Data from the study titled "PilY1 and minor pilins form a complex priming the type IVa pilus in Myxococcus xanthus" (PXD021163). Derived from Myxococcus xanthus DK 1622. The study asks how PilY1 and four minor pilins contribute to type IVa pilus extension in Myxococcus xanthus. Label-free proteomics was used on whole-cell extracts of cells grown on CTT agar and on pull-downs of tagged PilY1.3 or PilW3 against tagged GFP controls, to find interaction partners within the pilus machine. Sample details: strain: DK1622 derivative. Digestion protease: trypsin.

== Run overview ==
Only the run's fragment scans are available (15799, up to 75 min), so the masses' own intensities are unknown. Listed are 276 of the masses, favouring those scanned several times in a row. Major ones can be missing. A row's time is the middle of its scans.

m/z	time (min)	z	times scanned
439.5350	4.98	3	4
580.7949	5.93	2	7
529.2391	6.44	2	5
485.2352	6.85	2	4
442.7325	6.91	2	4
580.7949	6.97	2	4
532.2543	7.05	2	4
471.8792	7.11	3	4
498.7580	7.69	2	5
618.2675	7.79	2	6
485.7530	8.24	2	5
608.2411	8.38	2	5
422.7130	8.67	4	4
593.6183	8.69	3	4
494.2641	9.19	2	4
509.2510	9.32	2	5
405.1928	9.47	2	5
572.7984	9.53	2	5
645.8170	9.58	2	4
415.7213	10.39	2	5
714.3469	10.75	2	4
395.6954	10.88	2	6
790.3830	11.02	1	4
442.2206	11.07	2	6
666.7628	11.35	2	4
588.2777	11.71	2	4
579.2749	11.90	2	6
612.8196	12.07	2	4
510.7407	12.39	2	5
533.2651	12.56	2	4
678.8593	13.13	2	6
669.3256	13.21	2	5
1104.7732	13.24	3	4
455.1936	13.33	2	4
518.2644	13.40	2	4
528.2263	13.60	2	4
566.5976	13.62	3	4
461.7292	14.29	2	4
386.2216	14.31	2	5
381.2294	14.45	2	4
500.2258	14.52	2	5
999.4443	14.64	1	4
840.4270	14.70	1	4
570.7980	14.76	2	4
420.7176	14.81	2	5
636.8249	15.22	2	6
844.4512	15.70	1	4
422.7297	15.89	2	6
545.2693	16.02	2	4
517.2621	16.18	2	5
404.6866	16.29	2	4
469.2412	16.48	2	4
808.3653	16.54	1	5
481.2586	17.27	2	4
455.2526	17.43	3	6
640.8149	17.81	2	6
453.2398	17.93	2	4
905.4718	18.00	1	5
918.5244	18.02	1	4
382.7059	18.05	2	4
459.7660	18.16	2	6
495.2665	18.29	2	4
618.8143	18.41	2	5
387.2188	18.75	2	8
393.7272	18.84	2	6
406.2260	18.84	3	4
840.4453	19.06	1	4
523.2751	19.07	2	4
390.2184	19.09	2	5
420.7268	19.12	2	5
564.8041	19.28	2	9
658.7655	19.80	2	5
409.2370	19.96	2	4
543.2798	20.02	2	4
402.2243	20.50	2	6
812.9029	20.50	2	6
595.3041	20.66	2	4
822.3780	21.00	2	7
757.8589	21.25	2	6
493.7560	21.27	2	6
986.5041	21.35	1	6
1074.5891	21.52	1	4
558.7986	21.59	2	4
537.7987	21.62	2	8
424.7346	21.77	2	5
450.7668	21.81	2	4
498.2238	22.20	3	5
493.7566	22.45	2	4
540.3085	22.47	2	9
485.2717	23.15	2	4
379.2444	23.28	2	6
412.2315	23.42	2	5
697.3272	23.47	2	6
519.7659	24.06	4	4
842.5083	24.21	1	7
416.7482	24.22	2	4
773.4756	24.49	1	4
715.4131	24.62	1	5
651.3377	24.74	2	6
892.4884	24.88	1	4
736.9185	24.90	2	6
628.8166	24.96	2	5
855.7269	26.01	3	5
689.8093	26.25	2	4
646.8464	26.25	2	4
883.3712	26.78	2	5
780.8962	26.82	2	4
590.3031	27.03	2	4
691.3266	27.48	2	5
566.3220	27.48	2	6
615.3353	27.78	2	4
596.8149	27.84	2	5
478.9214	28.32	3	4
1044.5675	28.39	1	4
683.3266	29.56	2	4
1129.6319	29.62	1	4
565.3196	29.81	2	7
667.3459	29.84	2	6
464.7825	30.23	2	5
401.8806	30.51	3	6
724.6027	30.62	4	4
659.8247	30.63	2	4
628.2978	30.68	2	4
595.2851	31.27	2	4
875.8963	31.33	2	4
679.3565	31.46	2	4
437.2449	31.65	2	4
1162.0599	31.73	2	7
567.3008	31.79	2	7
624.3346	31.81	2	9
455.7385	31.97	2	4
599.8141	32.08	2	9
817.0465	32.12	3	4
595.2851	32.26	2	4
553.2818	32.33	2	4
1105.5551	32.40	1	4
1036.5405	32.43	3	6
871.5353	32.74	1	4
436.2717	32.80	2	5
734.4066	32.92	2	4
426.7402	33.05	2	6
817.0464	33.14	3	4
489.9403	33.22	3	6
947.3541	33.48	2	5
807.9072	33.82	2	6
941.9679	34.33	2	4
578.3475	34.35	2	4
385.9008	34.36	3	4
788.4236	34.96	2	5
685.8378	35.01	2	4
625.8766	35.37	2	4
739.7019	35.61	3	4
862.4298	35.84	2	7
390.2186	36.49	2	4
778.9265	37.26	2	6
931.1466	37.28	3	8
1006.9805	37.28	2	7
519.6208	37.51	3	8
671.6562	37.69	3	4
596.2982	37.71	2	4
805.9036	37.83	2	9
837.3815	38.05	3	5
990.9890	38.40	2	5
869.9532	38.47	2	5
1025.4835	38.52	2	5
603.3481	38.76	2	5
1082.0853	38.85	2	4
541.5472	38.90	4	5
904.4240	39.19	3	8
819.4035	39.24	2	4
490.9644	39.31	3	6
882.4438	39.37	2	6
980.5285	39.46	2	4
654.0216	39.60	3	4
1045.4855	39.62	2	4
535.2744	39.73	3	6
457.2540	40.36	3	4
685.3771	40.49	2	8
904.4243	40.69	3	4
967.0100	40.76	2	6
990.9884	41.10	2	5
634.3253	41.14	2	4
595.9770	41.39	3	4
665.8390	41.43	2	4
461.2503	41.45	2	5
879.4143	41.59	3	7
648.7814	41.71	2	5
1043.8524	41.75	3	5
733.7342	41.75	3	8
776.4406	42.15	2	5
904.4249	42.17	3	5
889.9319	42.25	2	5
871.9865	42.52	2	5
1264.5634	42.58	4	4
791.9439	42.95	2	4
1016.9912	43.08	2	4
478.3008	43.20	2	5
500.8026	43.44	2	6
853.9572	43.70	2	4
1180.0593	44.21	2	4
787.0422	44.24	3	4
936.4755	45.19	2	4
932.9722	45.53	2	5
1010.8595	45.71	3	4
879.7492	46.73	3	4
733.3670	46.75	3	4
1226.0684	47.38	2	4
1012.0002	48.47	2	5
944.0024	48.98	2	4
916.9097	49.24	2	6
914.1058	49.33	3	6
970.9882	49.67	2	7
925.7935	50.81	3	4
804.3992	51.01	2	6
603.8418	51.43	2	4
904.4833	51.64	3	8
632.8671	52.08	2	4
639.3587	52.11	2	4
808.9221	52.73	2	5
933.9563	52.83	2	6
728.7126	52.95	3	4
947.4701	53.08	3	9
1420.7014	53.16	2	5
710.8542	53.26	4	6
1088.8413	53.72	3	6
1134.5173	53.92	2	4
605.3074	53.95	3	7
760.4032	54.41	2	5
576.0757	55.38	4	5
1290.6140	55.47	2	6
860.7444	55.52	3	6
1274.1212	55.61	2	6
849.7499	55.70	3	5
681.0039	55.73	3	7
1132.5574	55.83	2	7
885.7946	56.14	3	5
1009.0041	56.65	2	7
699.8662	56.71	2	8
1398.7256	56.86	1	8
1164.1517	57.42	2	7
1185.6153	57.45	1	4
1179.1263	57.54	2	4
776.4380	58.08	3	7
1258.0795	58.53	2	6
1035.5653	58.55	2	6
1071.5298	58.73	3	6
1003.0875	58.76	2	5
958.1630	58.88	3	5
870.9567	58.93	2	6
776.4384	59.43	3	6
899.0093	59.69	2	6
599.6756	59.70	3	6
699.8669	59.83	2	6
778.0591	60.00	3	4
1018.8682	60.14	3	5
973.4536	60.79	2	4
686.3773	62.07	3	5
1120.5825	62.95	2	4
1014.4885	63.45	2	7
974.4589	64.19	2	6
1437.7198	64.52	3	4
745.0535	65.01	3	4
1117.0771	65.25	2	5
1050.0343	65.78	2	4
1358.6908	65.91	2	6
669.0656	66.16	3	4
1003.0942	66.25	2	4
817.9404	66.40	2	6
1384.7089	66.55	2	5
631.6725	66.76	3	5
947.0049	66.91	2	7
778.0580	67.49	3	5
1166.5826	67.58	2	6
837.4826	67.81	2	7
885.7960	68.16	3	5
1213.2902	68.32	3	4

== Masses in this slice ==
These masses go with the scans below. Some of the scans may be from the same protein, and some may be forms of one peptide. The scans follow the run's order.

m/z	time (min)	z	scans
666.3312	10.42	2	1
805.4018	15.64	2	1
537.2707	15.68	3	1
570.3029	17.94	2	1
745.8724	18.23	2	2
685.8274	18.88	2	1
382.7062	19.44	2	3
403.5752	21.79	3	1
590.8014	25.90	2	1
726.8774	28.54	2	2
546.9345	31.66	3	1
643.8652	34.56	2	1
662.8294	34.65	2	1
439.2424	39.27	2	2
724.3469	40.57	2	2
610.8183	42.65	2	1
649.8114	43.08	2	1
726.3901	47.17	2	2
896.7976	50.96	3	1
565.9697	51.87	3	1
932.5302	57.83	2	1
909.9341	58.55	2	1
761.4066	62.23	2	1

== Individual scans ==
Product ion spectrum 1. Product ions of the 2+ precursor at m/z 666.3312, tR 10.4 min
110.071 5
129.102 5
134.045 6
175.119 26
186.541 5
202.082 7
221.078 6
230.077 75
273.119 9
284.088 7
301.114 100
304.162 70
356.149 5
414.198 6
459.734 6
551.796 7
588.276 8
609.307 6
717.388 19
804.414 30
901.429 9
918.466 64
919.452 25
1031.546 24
Annotation: 175.12 is y1; 304.16 is y2; 717.39 is y6; 804.41 is y7; 918.47 is y8; 459.73 is y8^2+; 1031.55 is y9; 551.80 is y10^2+; 609.31 is y11^2+; 230.08 is b2; 301.11 is b3; 414.20 is b4; 901.43 is y8-NH3; 284.09 is b3-NH3; 202.08 is a2; 273.12 is a3
Call: NDAINSGLKDER
Match confidence: 0.99
Alternatives: none in contention
Protein: Phosphate-selective porin O and P (MXAN_0562, Q1DEU2)

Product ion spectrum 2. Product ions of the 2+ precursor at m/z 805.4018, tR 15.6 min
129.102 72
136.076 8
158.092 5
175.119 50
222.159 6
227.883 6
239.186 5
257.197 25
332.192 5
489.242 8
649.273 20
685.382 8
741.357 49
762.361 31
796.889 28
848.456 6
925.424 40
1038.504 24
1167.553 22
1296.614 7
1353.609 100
Annotation: 175.12 is y1; 489.24 is y4; 649.27 is y5; 762.36 is y6; 925.42 is y7; 1038.50 is y8; 1167.55 is y9; 1353.61 is y11; 741.36 is y12^2+; 257.20 is b2; 685.38 is b6; 848.46 is b7; 158.09 is y1-NH3; 239.19 is b2-H2O; 796.89 is p-NH3^2+; 136.08 is imm. Y
Call: KKGEELYLC[Carbamidomethyl]AQDR
Match confidence: 0.99
Alternatives: none in contention
Protein: Lipoprotein (MXAN_5228, Q1D1U3)

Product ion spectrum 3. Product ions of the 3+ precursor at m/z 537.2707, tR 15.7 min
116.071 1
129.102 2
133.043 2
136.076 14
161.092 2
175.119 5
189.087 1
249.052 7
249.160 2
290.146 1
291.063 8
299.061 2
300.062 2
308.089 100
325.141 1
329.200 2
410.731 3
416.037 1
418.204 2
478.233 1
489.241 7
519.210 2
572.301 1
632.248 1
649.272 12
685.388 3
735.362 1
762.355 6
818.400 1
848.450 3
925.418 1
The same neutral mass as scan 2, at another charge and at about the same time. Recurring here: that scan's b6, b7, y1, y4, y5, y6 and y7.
Annotation: 175.12 is y1; 290.15 is y2; 418.20 is y3; 489.24 is y4; 649.27 is y5; 325.14 is y5^2+; 762.36 is y6; 925.42 is y7; 129.10 is b2^2+; 572.30 is b5; 685.39 is b6; 848.45 is b7; 632.25 is y5-NH3; 133.04 is imm. C(cam); 136.08 is imm. Y
Call: KKGEELYLC[Carbamidomethyl]AQDR
Match confidence: 0.99
Alternatives: none in contention
Protein: Lipoprotein (MXAN_5228, Q1D1U3)

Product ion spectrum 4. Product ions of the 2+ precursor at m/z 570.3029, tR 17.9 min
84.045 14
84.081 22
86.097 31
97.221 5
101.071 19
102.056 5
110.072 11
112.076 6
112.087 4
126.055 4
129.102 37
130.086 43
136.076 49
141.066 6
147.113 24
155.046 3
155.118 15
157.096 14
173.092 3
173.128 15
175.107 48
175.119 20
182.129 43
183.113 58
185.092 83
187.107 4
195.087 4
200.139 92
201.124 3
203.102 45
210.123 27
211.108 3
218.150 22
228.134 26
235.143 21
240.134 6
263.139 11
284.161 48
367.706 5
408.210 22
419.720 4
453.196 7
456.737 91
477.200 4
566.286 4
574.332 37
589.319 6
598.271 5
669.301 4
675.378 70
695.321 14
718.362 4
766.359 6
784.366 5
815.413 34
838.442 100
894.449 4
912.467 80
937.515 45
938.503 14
Annotation: 147.11 is y1; 218.15 is y2; 589.32 is y5; 718.36 is y6; 815.41 is y7; 408.21 is y7^2+; 912.47 is y8; 456.74 is y8^2+; 228.13 is b2; 129.10 is y1-H2O; 130.09 is y1-NH3; 201.12 is y2-NH3; 894.45 is y8-H2O; 210.12 is b2-H2O; 211.11 is b2-NH3; 101.07 is a1; 200.14 is a2; 453.20 is internal-PPEE; 566.29 is internal-PPEEL; 598.27 is internal-PEELE; 695.32 is internal-PPEELE; 84.05 is imm. E-H2O; 84.08 is imm. K-NH3; 86.10 is imm. L/I; 102.06 is imm. E
Call: QVPPEELEAK
Match confidence: 0.99
Alternatives: none in contention
Protein: Lipoprotein (MXAN_5228, Q1D1U3)

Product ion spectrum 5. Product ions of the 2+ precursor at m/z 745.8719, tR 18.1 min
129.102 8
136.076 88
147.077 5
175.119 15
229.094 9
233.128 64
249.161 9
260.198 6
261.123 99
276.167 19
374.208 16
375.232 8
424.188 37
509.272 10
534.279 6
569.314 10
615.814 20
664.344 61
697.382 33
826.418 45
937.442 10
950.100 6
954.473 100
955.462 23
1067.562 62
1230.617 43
Annotation: 175.12 is y1; 276.17 is y2; 375.23 is y3; 569.31 is y5; 697.38 is y6; 826.42 is y7; 954.47 is y8; 1067.56 is y9; 534.28 is y9^2+; 1230.62 is y10; 615.81 is y10^2+; 664.34 is y11^2+; 261.12 is b2; 424.19 is b3; 937.44 is y8-NH3; 233.13 is a2; 374.21 is internal-PYI; 136.08 is imm. Y
Call: YPYIQEQGHVTR
Match confidence: 0.99
Alternatives: none in contention
Protein: Phosphate-selective porin O and P (MXAN_0562, Q1DEU2)

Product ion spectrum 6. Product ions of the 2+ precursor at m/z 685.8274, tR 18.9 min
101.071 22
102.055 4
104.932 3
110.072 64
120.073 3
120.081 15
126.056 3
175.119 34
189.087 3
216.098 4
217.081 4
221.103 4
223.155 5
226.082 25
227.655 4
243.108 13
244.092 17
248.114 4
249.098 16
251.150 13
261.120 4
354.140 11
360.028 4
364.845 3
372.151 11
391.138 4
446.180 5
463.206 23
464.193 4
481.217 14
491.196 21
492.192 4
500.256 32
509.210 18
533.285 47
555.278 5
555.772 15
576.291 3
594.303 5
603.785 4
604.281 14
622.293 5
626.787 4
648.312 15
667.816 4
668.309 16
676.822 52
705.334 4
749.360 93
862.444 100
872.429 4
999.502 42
Annotation: 175.12 is y1; 533.29 is y4; 648.31 is y5; 749.36 is y6; 862.44 is y7; 999.50 is y8; 500.26 is y8^2+; 244.09 is b2; 372.15 is b3; 509.21 is b4; 622.29 is b5; 555.28 is y9-H2O^2+; 555.77 is y9-NH3^2+; 226.08 is b2-H2O; 354.14 is b3-H2O; 491.20 is b4-H2O; 604.28 is b5-H2O; 705.33 is b6-H2O; 102.06 is a1; 216.10 is a2; 481.22 is a4; 594.30 is a5; 676.82 is p-H2O^2+; 189.09 is internal-TD-CO; 217.08 is internal-TD; 223.16 is internal-HL-CO; 243.11 is internal-NQ; 251.15 is internal-HL; 101.07 is imm. Q; 110.07 is imm. H
Call: ENQHLTDMNLR
Match confidence: 0.99
Alternatives: none in contention
Protein: NADH dehydrogenase I, M subunit (MXAN_1081, Q1DDD2)

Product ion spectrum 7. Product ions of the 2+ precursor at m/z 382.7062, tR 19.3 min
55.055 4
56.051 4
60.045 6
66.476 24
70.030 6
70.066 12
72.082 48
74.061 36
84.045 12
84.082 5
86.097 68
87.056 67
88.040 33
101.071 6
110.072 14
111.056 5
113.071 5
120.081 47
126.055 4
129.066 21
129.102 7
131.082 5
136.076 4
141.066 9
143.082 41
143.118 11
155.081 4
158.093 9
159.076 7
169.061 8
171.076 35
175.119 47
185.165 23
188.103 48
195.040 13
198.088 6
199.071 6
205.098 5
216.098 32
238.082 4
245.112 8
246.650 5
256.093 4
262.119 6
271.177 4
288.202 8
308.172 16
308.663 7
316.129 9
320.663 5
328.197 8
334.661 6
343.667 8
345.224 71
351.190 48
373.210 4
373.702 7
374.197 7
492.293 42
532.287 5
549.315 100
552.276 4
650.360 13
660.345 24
Annotation: 175.12 is y1; 288.20 is y2; 345.22 is y3; 492.29 is y4; 246.65 is y4^2+; 549.32 is y5; 650.36 is y6; 216.10 is b2; 158.09 is y1-NH3; 271.18 is y2-NH3; 328.20 is y3-NH3; 532.29 is y5-NH3; 198.09 is b2-H2O; 199.07 is b2-NH3; 256.09 is b3-NH3; 87.06 is a1; 188.10 is a2; 373.70 is p-H2O^2+; 131.08 is internal-TG-CO; 141.07 is internal-TG-H2O; 159.08 is internal-TG; 205.10 is internal-GF; 262.12 is internal-GFG; 74.06 is imm. T; 86.10 is imm. L/I; 120.08 is imm. F
Call: NTGFGIR
Match confidence: 0.99
Alternatives: none in contention
Protein: Phosphate-selective porin O and P (MXAN_0562, Q1DEU2)

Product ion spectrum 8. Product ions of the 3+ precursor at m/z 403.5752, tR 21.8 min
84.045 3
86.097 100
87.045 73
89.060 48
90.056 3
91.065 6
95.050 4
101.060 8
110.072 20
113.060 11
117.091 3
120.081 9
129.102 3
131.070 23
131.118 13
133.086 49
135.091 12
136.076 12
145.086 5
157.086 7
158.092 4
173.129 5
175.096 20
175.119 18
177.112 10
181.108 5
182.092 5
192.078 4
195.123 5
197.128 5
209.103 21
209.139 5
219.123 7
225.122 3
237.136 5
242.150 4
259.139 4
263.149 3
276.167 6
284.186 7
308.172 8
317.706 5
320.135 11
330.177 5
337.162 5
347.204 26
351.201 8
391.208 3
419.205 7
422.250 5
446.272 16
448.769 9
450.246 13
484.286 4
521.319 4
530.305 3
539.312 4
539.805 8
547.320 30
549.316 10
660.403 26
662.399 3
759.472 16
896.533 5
Annotation: 175.12 is y1; 276.17 is y2; 347.20 is y3; 446.27 is y4; 547.32 is y5; 660.40 is y6; 759.47 is y7; 896.53 is y8; 448.77 is y8^2+; 484.29 is y9^2+; 242.15 is b2; 450.25 is b4; 549.32 is b5; 662.40 is b6; 158.09 is y1-NH3; 259.14 is y2-NH3; 330.18 is y3-NH3; 539.31 is y10-H2O^2+; 539.81 is y10-NH3^2+; 225.12 is b2-NH3; 422.25 is a4; 521.32 is a5; 181.11 is internal-AH-CO; 209.10 is internal-AH; 209.14 is internal-HV-CO; 237.14 is internal-HV; 308.17 is internal-AHV; 337.16 is internal-QAH; 84.05 is imm. Q-NH3; 86.10 is imm. L/I; 110.07 is imm. H
Call: LQAHVLTVATR
Match confidence: 0.99
Alternatives: none in contention
Protein: Uncharacterized protein (MXAN_4181, Q1D4R7)

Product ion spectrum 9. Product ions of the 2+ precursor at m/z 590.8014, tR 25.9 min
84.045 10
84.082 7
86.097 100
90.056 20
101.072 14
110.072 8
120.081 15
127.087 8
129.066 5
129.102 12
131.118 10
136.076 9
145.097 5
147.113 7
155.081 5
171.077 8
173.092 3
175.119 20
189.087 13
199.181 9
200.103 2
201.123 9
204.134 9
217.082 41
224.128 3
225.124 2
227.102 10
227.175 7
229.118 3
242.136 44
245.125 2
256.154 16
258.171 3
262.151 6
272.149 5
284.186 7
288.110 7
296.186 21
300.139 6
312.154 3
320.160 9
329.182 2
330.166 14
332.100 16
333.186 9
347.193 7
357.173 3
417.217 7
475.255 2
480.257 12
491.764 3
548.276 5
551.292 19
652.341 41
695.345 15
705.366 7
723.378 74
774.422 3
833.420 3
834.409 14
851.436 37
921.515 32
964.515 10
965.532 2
Annotation: 175.12 is y1; 262.15 is y2; 333.19 is y3; 480.26 is y4; 551.29 is y5; 652.34 is y6; 723.38 is y7; 851.44 is y8; 964.52 is y9; 217.08 is b2; 330.17 is b3; 245.13 is y2-NH3; 705.37 is y7-H2O; 833.42 is y8-H2O; 834.41 is y8-NH3; 417.22 is y8-H2O^2+; 312.15 is b3-H2O; 189.09 is a2; 145.10 is internal-AT-CO; 155.08 is internal-AT-H2O; 173.09 is internal-AT; 200.10 is internal-QA; 201.12 is internal-DL-CO; 229.12 is internal-DL; 320.16 is internal-TAF; 84.05 is imm. Q-NH3; 86.10 is imm. L/I; 101.07 is imm. Q; 120.08 is imm. F
Call: TDLQATAFASR
Match confidence: 0.99
Alternatives: none in contention
Protein: Uncharacterized protein (MXAN_4181, Q1D4R7)

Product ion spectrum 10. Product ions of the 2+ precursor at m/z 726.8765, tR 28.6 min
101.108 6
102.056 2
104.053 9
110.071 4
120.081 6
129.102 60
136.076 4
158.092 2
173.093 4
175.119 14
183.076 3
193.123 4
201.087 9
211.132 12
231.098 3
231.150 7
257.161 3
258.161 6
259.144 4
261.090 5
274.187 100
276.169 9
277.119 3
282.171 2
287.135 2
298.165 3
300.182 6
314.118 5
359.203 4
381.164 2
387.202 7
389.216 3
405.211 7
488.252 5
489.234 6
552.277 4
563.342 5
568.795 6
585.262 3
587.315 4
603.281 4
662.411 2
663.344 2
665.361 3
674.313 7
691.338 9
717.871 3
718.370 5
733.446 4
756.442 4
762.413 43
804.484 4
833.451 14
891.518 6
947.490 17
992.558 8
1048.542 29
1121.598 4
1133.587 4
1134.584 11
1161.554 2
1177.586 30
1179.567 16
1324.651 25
Annotation: 175.12 is y1; 274.19 is y2; 389.22 is y3; 552.28 is y4; 665.36 is y5; 762.41 is y6; 833.45 is y7; 947.49 is y8; 1048.54 is y9; 1177.59 is y10; 1324.65 is y11; 276.17 is b2; 405.21 is b3; 691.34 is b6; 1179.57 is b10; 158.09 is y1-NH3; 257.16 is y2-NH3; 258.16 is b2-H2O; 259.14 is b2-NH3; 387.20 is b3-H2O; 488.25 is b4-H2O; 489.23 is b4-NH3; 603.28 is b5-NH3; 674.31 is b6-NH3; 1161.55 is b10-H2O; 101.11 is a1; 663.34 is a6; 717.87 is p-H2O^2+; 718.37 is p-NH3^2+; 231.10 is internal-ET; 277.12 is internal-FE; 287.14 is internal-TNA; 102.06 is imm. E; 120.08 is imm. F; 136.08 is imm. Y
Call: KFETNAPLYDVR
Match confidence: 0.99
Alternatives: none in contention
Protein: Phosphate-selective porin O and P (MXAN_0562, Q1DEU2)
Likely also present: EAMETSAAVTTLTK [z=2] - 201.09 is b2; 563.34 is y5; 662.41 is y6; 733.45 is y7; 804.48 is y8; 891.52 is y9; 992.56 is y10; 1121.60 is y11

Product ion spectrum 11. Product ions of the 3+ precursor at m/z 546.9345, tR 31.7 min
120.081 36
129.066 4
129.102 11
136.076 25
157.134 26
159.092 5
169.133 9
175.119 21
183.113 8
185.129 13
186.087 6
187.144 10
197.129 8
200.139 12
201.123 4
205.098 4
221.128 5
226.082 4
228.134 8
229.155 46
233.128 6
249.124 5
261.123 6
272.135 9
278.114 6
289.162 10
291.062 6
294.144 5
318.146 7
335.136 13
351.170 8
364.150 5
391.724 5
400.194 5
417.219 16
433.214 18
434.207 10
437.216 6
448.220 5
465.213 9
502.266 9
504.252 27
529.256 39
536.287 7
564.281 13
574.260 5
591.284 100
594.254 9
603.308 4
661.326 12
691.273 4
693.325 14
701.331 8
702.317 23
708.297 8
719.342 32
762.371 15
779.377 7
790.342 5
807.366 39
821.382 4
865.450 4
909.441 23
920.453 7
Annotation: 175.12 is y1; 289.16 is y2; 504.25 is y4; 591.28 is y5; 719.34 is y6; 197.13 is b2; 564.28 is b5; 693.33 is b6; 807.37 is b7; 920.45 is b8; 272.14 is y2-NH3; 400.19 is y3-NH3; 574.26 is y5-NH3; 701.33 is y6-H2O; 702.32 is y6-NH3; 351.17 is y6-H2O^2+; 529.26 is y9-H2O^2+; 790.34 is b7-NH3; 169.13 is a2; 536.29 is a5; 779.38 is a7; 200.14 is internal-NL-CO; 205.10 is internal-GF; 228.13 is internal-NL; 233.13 is internal-PY-CO; 261.12 is internal-PY; 318.15 is internal-PYG; 465.21 is internal-PYGF; 594.25 is internal-PYGFE; 708.30 is internal-PYGFEN; 120.08 is imm. F; 136.08 is imm. Y
Call: VPYGFENLQSSQNR
Match confidence: 0.99
Alternatives: none in contention
Protein: Phosphate-selective porin O and P (MXAN_0562, Q1DEU2)

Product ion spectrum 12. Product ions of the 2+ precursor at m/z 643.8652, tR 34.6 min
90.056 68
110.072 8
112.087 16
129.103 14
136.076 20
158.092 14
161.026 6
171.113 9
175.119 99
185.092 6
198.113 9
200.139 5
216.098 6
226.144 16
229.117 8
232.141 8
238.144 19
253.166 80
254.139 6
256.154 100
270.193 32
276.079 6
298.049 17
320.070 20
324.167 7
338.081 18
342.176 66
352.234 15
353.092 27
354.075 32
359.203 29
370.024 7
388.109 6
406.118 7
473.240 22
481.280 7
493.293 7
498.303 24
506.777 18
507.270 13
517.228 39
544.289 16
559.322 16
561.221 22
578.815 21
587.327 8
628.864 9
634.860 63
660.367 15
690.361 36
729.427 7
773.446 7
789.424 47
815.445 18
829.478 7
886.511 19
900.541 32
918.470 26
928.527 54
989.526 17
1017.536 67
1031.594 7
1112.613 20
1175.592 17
Annotation: 175.12 is y1; 359.20 is y3; 559.32 is y5; 690.36 is y6; 789.42 is y7; 918.47 is y8; 1017.54 is y9; 587.33 is y10^2+; 270.19 is b2; 498.30 is b4; 815.45 is b7; 928.53 is b8; 1112.61 is b10; 158.09 is y1-NH3; 342.18 is y3-NH3; 578.82 is y10-NH3^2+; 253.17 is b2-NH3; 352.23 is b3-NH3; 481.28 is b4-NH3; 634.86 is p-H2O^2+; 185.09 is internal-PS; 229.12 is internal-VE; 112.09 is imm. R-NH3
Call: LRVEVMSLPSR
Match confidence: 0.98
Alternatives: none in contention
Protein: NADH dehydrogenase I, M subunit (MXAN_1081, Q1DDD2)

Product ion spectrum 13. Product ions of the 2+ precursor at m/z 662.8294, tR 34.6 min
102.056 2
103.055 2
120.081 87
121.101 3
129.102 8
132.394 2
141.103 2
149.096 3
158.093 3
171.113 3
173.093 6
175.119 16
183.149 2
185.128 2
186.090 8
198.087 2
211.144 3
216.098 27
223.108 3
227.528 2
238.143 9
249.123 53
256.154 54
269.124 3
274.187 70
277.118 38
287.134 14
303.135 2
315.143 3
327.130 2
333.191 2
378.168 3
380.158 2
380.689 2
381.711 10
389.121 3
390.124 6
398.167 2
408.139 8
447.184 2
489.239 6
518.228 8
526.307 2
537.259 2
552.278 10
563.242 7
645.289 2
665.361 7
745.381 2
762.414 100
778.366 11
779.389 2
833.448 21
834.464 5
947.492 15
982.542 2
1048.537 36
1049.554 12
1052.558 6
Compared with scan 10, the neutral mass is about 128.09 Da lighter. Recurring here: that scan's y1, y2, y4, y5, y6, y7, y8 and y9. Shifted by that mass: that scan's b3 to 277.12 (b2 here), b6 to 563.24 (b5 here).
Annotation: 175.12 is y1; 274.19 is y2; 552.28 is y4; 665.36 is y5; 762.41 is y6; 381.71 is y6^2+; 833.45 is y7; 947.49 is y8; 1048.54 is y9; 277.12 is b2; 378.17 is b3; 563.24 is b5; 158.09 is y1-NH3; 745.38 is y6-NH3; 249.12 is a2; 183.15 is internal-PL-CO; 198.09 is internal-TN-H2O; 211.14 is internal-PL; 216.10 is internal-TN; 269.12 is internal-TNA-H2O; 287.13 is internal-TNA; 102.06 is imm. E; 120.08 is imm. F
Call: FETNAPLYDVR
Match confidence: 0.99
Alternatives: none in contention
Protein: Phosphate-selective porin O and P (MXAN_0562, Q1DEU2)

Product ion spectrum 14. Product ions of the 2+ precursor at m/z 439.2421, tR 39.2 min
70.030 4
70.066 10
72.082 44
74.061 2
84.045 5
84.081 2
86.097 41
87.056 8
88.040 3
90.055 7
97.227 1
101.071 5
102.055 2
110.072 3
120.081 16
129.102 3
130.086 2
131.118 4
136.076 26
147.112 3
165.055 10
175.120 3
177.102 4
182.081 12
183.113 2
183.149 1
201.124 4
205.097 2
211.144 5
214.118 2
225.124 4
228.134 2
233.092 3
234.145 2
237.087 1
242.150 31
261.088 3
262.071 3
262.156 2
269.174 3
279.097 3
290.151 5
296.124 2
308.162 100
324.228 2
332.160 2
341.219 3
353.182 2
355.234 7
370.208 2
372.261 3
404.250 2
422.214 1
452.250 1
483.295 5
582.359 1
Annotation: 182.08 is y1; 296.12 is y2; 242.15 is b2; 355.23 is b3; 483.30 is b4; 582.36 is b5; 279.10 is y2-NH3; 225.12 is b2-NH3; 214.12 is internal-VN; 228.13 is internal-QV; 341.22 is internal-LQV; 370.21 is internal-QLQ; 72.08 is imm. V; 84.05 is imm. Q-NH3; 86.10 is imm. L/I; 87.06 is imm. N; 101.07 is imm. Q; 136.08 is imm. Y
Call: IQLQVNY
Match confidence: 0.98
Alternatives: none in contention
Protein: Phosphate-selective porin O and P (MXAN_0562, Q1DEU2)

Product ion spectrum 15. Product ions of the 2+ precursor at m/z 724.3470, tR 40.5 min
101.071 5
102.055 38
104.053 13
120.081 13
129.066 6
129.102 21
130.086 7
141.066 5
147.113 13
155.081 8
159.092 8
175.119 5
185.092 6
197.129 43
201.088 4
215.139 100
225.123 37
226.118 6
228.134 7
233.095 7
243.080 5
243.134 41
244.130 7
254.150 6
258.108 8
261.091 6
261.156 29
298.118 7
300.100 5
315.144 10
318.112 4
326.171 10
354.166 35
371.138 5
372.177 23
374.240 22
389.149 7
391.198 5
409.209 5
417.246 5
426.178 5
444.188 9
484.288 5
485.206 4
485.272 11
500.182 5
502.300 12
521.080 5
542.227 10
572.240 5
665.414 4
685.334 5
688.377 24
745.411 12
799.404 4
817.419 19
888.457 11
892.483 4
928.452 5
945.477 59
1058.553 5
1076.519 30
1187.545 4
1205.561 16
Annotation: 147.11 is y1; 261.16 is y2; 374.24 is y3; 502.30 is y4; 688.38 is y5; 817.42 is y6; 409.21 is y6^2+; 888.46 is y7; 945.48 is y8; 1076.52 is y9; 1205.56 is y10; 243.13 is b2; 372.18 is b3; 1187.55 is b10; 129.10 is y1-H2O; 130.09 is y1-NH3; 244.13 is y2-NH3; 484.29 is y4-H2O; 485.27 is y4-NH3; 799.40 is y6-H2O; 928.45 is y8-NH3; 225.12 is b2-H2O; 354.17 is b3-H2O; 485.21 is b4-H2O; 542.23 is b5-H2O; 102.06 is a1; 215.14 is a2; 129.07 is internal-GA; 201.09 is internal-AE; 228.13 is internal-LN; 233.10 is internal-EM-CO; 243.08 is internal-EM-H2O; 258.11 is internal-GAE; 261.09 is internal-EM; 300.10 is internal-EMG-H2O; 315.14 is internal-WQ; 318.11 is internal-EMG; 389.15 is internal-EMGA; 426.18 is internal-EWQ-H2O; 444.19 is internal-EWQ; 101.07 is imm. Q; 104.05 is imm. M; 159.09 is imm. W
Call: ELEMGAEWQLNK
Match confidence: 0.99
Alternatives: none in contention
Protein: Phosphate-selective porin O and P (MXAN_0562, Q1DEU2)

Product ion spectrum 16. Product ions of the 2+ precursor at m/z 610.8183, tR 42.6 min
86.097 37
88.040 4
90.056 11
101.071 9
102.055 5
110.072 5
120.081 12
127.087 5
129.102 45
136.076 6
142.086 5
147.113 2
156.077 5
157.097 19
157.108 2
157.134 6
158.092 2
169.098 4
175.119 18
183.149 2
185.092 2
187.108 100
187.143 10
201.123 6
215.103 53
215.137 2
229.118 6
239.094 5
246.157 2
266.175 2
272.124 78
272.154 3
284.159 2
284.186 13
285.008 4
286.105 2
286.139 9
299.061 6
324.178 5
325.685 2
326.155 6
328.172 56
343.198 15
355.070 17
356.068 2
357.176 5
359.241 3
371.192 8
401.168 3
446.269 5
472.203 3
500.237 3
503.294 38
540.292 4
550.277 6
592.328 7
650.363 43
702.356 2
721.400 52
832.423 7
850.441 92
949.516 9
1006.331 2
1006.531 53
Annotation: 175.12 is y1; 246.16 is y2; 359.24 is y3; 446.27 is y4; 503.29 is y5; 650.36 is y6; 325.69 is y6^2+; 721.40 is y7; 850.44 is y8; 949.52 is y9; 1006.53 is y10; 215.10 is b2; 272.12 is b3; 371.19 is b4; 500.24 is b5; 157.11 is y1-H2O; 158.09 is y1-NH3; 88.04 is a1; 187.11 is a2; 343.20 is a4; 129.10 is internal-VG-CO; 157.10 is internal-VG; 201.12 is internal-SL; 229.12 is internal-VE; 286.14 is internal-GVE; 357.18 is internal-GVEA; 86.10 is imm. L/I; 102.06 is imm. E; 120.08 is imm. F
Call: DVGVEAFGSLAR
Match confidence: 0.99
Alternatives: none in contention
Protein: Uncharacterized protein (MXAN_4181, Q1D4R7)

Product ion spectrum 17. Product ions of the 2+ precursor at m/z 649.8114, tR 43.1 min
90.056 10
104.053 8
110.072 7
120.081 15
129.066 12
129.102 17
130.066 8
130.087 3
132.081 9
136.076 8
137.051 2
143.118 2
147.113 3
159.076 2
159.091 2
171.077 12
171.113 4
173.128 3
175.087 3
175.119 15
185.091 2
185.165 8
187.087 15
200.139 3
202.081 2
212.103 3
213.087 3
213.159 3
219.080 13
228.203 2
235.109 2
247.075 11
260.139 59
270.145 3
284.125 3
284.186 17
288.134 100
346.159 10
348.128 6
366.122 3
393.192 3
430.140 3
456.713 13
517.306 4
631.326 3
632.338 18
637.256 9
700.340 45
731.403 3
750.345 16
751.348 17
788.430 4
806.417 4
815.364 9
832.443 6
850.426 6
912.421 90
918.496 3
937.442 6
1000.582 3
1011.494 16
Annotation: 175.12 is y1; 700.34 is y6; 815.36 is y7; 912.42 is y8; 456.71 is y8^2+; 1011.49 is y9; 288.13 is b2; 260.14 is a2; 129.07 is internal-AG; 185.09 is internal-PD-CO; 213.09 is internal-PD; 235.11 is internal-FS; 284.13 is internal-PDA; 120.08 is imm. F; 136.08 is imm. Y; 159.09 is imm. W
Call: TWVPDAGYFSR
Match confidence: 0.99
Alternatives: none in contention
Protein: Uncharacterized protein (MXAN_4181, Q1D4R7)

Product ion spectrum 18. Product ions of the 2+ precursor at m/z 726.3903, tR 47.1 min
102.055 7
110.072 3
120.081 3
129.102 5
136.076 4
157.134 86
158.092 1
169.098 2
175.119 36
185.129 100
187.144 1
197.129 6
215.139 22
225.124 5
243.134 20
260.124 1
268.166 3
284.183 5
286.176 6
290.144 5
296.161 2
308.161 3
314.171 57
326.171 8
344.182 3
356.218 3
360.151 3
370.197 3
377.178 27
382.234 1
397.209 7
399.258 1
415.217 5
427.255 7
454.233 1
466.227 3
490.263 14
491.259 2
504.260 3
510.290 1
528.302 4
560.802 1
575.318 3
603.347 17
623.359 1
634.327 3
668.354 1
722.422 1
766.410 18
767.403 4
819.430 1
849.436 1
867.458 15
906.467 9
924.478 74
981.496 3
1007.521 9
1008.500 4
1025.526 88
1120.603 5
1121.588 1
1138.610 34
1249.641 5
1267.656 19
Annotation: 175.12 is y1; 290.14 is y2; 377.18 is y3; 490.26 is y4; 603.35 is y5; 766.41 is y6; 867.46 is y7; 924.48 is y8; 1025.53 is y9; 1138.61 is y10; 1267.66 is y11; 634.33 is y11^2+; 185.13 is b2; 314.17 is b3; 427.26 is b4; 528.30 is b5; 849.44 is b8; 158.09 is y1-NH3; 360.15 is y3-NH3; 906.47 is y8-H2O; 454.23 is y8-NH3^2+; 1007.52 is y9-H2O; 1008.50 is y9-NH3; 504.26 is y9-H2O^2+; 1120.60 is y10-H2O; 1121.59 is y10-NH3; 560.80 is y10-H2O^2+; 1249.64 is y11-H2O; 296.16 is b3-H2O; 510.29 is b5-H2O; 157.13 is a2; 286.18 is a3; 399.26 is a4; 187.14 is internal-LT-CO; 197.13 is internal-LT-H2O; 215.14 is internal-LT; 225.12 is internal-LE-H2O; 243.13 is internal-LE; 260.12 is internal-TGT; 326.17 is internal-ELT-H2O; 344.18 is internal-ELT; 356.22 is internal-LEL; 102.06 is imm. E; 136.08 is imm. Y
Call: ALELTGTYLISDR
Match confidence: 0.99
Alternatives: none in contention
Protein: Phosphate-selective porin O and P (MXAN_0562, Q1DEU2)

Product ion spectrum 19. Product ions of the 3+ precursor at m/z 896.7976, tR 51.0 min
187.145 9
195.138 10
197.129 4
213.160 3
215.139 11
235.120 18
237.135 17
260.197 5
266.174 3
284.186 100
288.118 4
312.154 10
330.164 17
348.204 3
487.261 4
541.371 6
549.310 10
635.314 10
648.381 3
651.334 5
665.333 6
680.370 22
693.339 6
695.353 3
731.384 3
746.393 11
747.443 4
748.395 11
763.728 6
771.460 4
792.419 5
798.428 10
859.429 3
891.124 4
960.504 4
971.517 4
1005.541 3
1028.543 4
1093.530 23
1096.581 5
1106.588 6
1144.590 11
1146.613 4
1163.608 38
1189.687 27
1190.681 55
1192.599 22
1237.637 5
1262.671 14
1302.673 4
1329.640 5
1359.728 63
Annotation: 549.31 is y4; 648.38 is y5; 747.44 is y6; 1005.54 is y8; 1106.59 is y9; 1163.61 is y10; 1262.67 is y11; 1359.73 is y12; 680.37 is y12^2+; 798.43 is y14^2+; 1144.59 is y20^2+; 1237.64 is y22^2+; 215.14 is b2; 330.16 is b3; 635.31 is b6; 748.40 is b7; 1093.53 is b10; 1192.60 is b11; 1329.64 is b12; 665.33 is b12^2+; 197.13 is b2-H2O; 312.15 is b3-H2O; 960.50 is b9-H2O; 187.15 is a2; 891.12 is p-NH3^3+; 213.16 is internal-LV; 235.12 is internal-PH; 237.14 is internal-VH; 288.12 is internal-TDA; 348.20 is internal-PHL; 693.34 is internal-PHLVMD
Call: ITDAPHLVMDVHPVGTEEVVFLNR
Match confidence: 0.99
Alternatives: none in contention
Protein: Uncharacterized protein (MXAN_4181, Q1D4R7)

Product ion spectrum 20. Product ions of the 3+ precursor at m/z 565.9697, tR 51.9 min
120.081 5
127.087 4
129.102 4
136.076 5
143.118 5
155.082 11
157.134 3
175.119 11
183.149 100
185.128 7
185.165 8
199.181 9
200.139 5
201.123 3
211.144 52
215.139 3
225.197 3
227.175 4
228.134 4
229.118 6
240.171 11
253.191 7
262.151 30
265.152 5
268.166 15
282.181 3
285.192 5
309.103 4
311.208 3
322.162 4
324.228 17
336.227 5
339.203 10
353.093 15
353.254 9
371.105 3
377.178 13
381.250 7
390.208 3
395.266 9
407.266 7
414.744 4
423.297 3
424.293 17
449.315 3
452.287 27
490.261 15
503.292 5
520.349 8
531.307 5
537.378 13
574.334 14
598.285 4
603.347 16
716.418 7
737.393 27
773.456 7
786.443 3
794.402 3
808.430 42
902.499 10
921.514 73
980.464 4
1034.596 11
Annotation: 175.12 is y1; 262.15 is y2; 377.18 is y3; 490.26 is y4; 603.35 is y5; 773.46 is y7; 902.50 is y8; 155.08 is b2; 598.29 is b7; 794.40 is b9; 980.46 is b11; 127.09 is a2
Call: GPSLGEGPVEGLLIDSR
Match confidence: 0.98
Alternatives: none in contention
Protein: Phosphate-selective porin O and P (MXAN_0562, Q1DEU2)

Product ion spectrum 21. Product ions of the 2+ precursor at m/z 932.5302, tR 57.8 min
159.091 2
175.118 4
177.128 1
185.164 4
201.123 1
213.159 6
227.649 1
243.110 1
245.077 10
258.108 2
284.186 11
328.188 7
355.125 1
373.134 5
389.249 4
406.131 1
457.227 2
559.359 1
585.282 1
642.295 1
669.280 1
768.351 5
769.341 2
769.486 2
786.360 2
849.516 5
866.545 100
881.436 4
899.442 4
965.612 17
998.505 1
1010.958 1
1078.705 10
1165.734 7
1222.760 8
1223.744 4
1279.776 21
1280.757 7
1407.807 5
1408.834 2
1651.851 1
Annotation: 175.12 is y1; 389.25 is y3; 559.36 is y5; 769.49 is y7; 866.55 is y8; 965.61 is y9; 1078.71 is y10; 1165.73 is y11; 1222.76 is y12; 1279.78 is y13; 1407.81 is y14; 213.16 is b2; 328.19 is b3; 457.23 is b4; 585.28 is b5; 786.36 is b8; 899.44 is b9; 998.51 is b10; 849.52 is y8-NH3; 768.35 is b8-H2O; 769.34 is b8-NH3; 881.44 is b9-H2O; 185.16 is a2; 201.12 is internal-SL; 243.11 is internal-QGG; 245.08 is internal-DE; 258.11 is internal-EQ; 355.13 is internal-DEQ-H2O; 373.13 is internal-DEQ
Call: LVDEQGGSLVPPLAVTLR
Match confidence: 0.99
Alternatives: none in contention
Protein: Uncharacterized protein (MXAN_4181, Q1D4R7)

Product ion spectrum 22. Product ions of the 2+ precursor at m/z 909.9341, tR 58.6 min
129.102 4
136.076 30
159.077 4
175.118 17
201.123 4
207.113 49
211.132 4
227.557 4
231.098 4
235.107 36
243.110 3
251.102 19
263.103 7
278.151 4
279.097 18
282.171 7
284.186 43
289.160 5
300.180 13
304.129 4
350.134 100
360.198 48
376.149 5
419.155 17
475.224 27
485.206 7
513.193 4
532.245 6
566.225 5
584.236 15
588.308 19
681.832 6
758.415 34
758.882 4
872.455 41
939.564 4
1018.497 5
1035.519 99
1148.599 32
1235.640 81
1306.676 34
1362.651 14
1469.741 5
Annotation: 175.12 is y1; 289.16 is y2; 360.20 is y3; 475.22 is y4; 588.31 is y5; 758.42 is y7; 872.46 is y8; 1035.52 is y9; 1148.60 is y10; 1235.64 is y11; 1306.68 is y12; 1469.74 is y13; 235.11 is b2; 350.13 is b3; 513.19 is b4; 584.24 is b5; 1018.50 is y9-NH3; 566.23 is b5-H2O; 207.11 is a2; 159.08 is internal-AS; 201.12 is internal-SI; 251.10 is internal-DY-CO; 263.10 is internal-FD; 279.10 is internal-DY; 136.08 is imm. Y
Call: SFDYASIYNGLLDANR
Match confidence: 0.99
Alternatives: none in contention
Protein: NADH dehydrogenase I, M subunit (MXAN_1081, Q1DDD2)

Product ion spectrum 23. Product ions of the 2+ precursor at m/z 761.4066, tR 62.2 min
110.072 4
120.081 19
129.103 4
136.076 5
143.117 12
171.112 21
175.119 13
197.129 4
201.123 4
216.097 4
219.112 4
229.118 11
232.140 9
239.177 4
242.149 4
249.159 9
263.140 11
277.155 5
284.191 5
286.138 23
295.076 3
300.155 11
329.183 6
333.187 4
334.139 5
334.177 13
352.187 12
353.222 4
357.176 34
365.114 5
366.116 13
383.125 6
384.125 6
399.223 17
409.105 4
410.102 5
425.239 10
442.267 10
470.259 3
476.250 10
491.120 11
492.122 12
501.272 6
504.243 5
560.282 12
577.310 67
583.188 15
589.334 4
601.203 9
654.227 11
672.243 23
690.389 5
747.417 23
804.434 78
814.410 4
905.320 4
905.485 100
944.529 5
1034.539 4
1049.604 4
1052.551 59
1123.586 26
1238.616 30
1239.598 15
Annotation: 175.12 is y1; 232.14 is y2; 333.19 is y3; 577.31 is y5; 690.39 is y6; 747.42 is y7; 804.43 is y8; 905.49 is y9; 1052.55 is y10; 1123.59 is y11; 1238.62 is y12; 171.11 is b2; 399.22 is b4; 470.26 is b5; 560.28 is y5-NH3; 1034.54 is y10-H2O; 814.41 is b9-H2O; 143.12 is a2; 442.27 is a5; 201.12 is internal-LD-CO; 216.10 is internal-TGG; 219.11 is internal-AF; 229.12 is internal-LD; 286.14 is internal-GLD; 300.16 is internal-LDA; 329.18 is internal-TGGL; 334.14 is internal-DAF; 357.18 is internal-GLDA; 120.08 is imm. F
Call: LGLDAFTGGLPFTGR
Match confidence: 0.99
Alternatives: none in contention
Protein: Uncharacterized protein (MXAN_4181, Q1D4R7)

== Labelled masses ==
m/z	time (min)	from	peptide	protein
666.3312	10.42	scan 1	NDAINSGLKDER	Phosphate-selective porin O and P (Q1DEU2)
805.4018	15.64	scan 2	KKGEELYLC[Carbamidomethyl]AQDR	Lipoprotein (Q1D1U3)
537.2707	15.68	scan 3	KKGEELYLC[Carbamidomethyl]AQDR	Lipoprotein (Q1D1U3)
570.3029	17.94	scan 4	QVPPEELEAK	Lipoprotein (Q1D1U3)
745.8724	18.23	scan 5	YPYIQEQGHVTR	Phosphate-selective porin O and P (Q1DEU2)
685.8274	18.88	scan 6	ENQHLTDMNLR	NADH dehydrogenase I, M subunit (Q1DDD2)
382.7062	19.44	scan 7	NTGFGIR	Phosphate-selective porin O and P (Q1DEU2)
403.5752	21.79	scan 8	LQAHVLTVATR	Uncharacterized protein (Q1D4R7)
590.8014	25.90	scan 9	TDLQATAFASR	Uncharacterized protein (Q1D4R7)
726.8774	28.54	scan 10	KFETNAPLYDVR	Phosphate-selective porin O and P (Q1DEU2)
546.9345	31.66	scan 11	VPYGFENLQSSQNR	Phosphate-selective porin O and P (Q1DEU2)
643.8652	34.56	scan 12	LRVEVMSLPSR	NADH dehydrogenase I, M subunit (Q1DDD2)
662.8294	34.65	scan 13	FETNAPLYDVR	Phosphate-selective porin O and P (Q1DEU2)
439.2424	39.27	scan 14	IQLQVNY	Phosphate-selective porin O and P (Q1DEU2)
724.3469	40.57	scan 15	ELEMGAEWQLNK	Phosphate-selective porin O and P (Q1DEU2)
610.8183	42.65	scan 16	DVGVEAFGSLAR	Uncharacterized protein (Q1D4R7)
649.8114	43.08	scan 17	TWVPDAGYFSR	Uncharacterized protein (Q1D4R7)
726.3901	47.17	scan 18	ALELTGTYLISDR	Phosphate-selective porin O and P (Q1DEU2)
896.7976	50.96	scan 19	ITDAPHLVMDVHPVGTEEVVFLNR	Uncharacterized protein (Q1D4R7)
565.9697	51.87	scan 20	GPSLGEGPVEGLLIDSR	Phosphate-selective porin O and P (Q1DEU2)
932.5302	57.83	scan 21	LVDEQGGSLVPPLAVTLR	Uncharacterized protein (Q1D4R7)
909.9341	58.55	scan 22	SFDYASIYNGLLDANR	NADH dehydrogenase I, M subunit (Q1DDD2)
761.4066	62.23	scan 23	LGLDAFTGGLPFTGR	Uncharacterized protein (Q1D4R7)

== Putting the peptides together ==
- Scans 1, 5, 7, 10, 11, 13, 14, 15, 18 and 20: 10 peptides of Phosphate-selective porin O and P (MXAN_0562, Q1DEU2). These scans cover residues 124-130, 189-202, 208-219, 347-363, 398-434 and 439-457 of its 457 residues.
- Scans 2, 3 and 4: 2 peptides of Lipoprotein (MXAN_5228, Q1D1U3). These scans cover residues 119-128 and 134-146 of its 275 residues.
- Scans 6, 12 and 22: 3 peptides of NADH dehydrogenase I, M subunit (MXAN_1081, Q1DDD2). These scans cover residues 198-213, 483-493 and 544-554 of its 577 residues.
- Scans 8, 9, 16, 17, 19, 21 and 23: 7 peptides of Uncharacterized protein (MXAN_4181, Q1D4R7). These scans cover residues 266-283, 318-328, 541-551, 556-579, 873-883, 962-976 and 1077-1088 of its 1138 residues.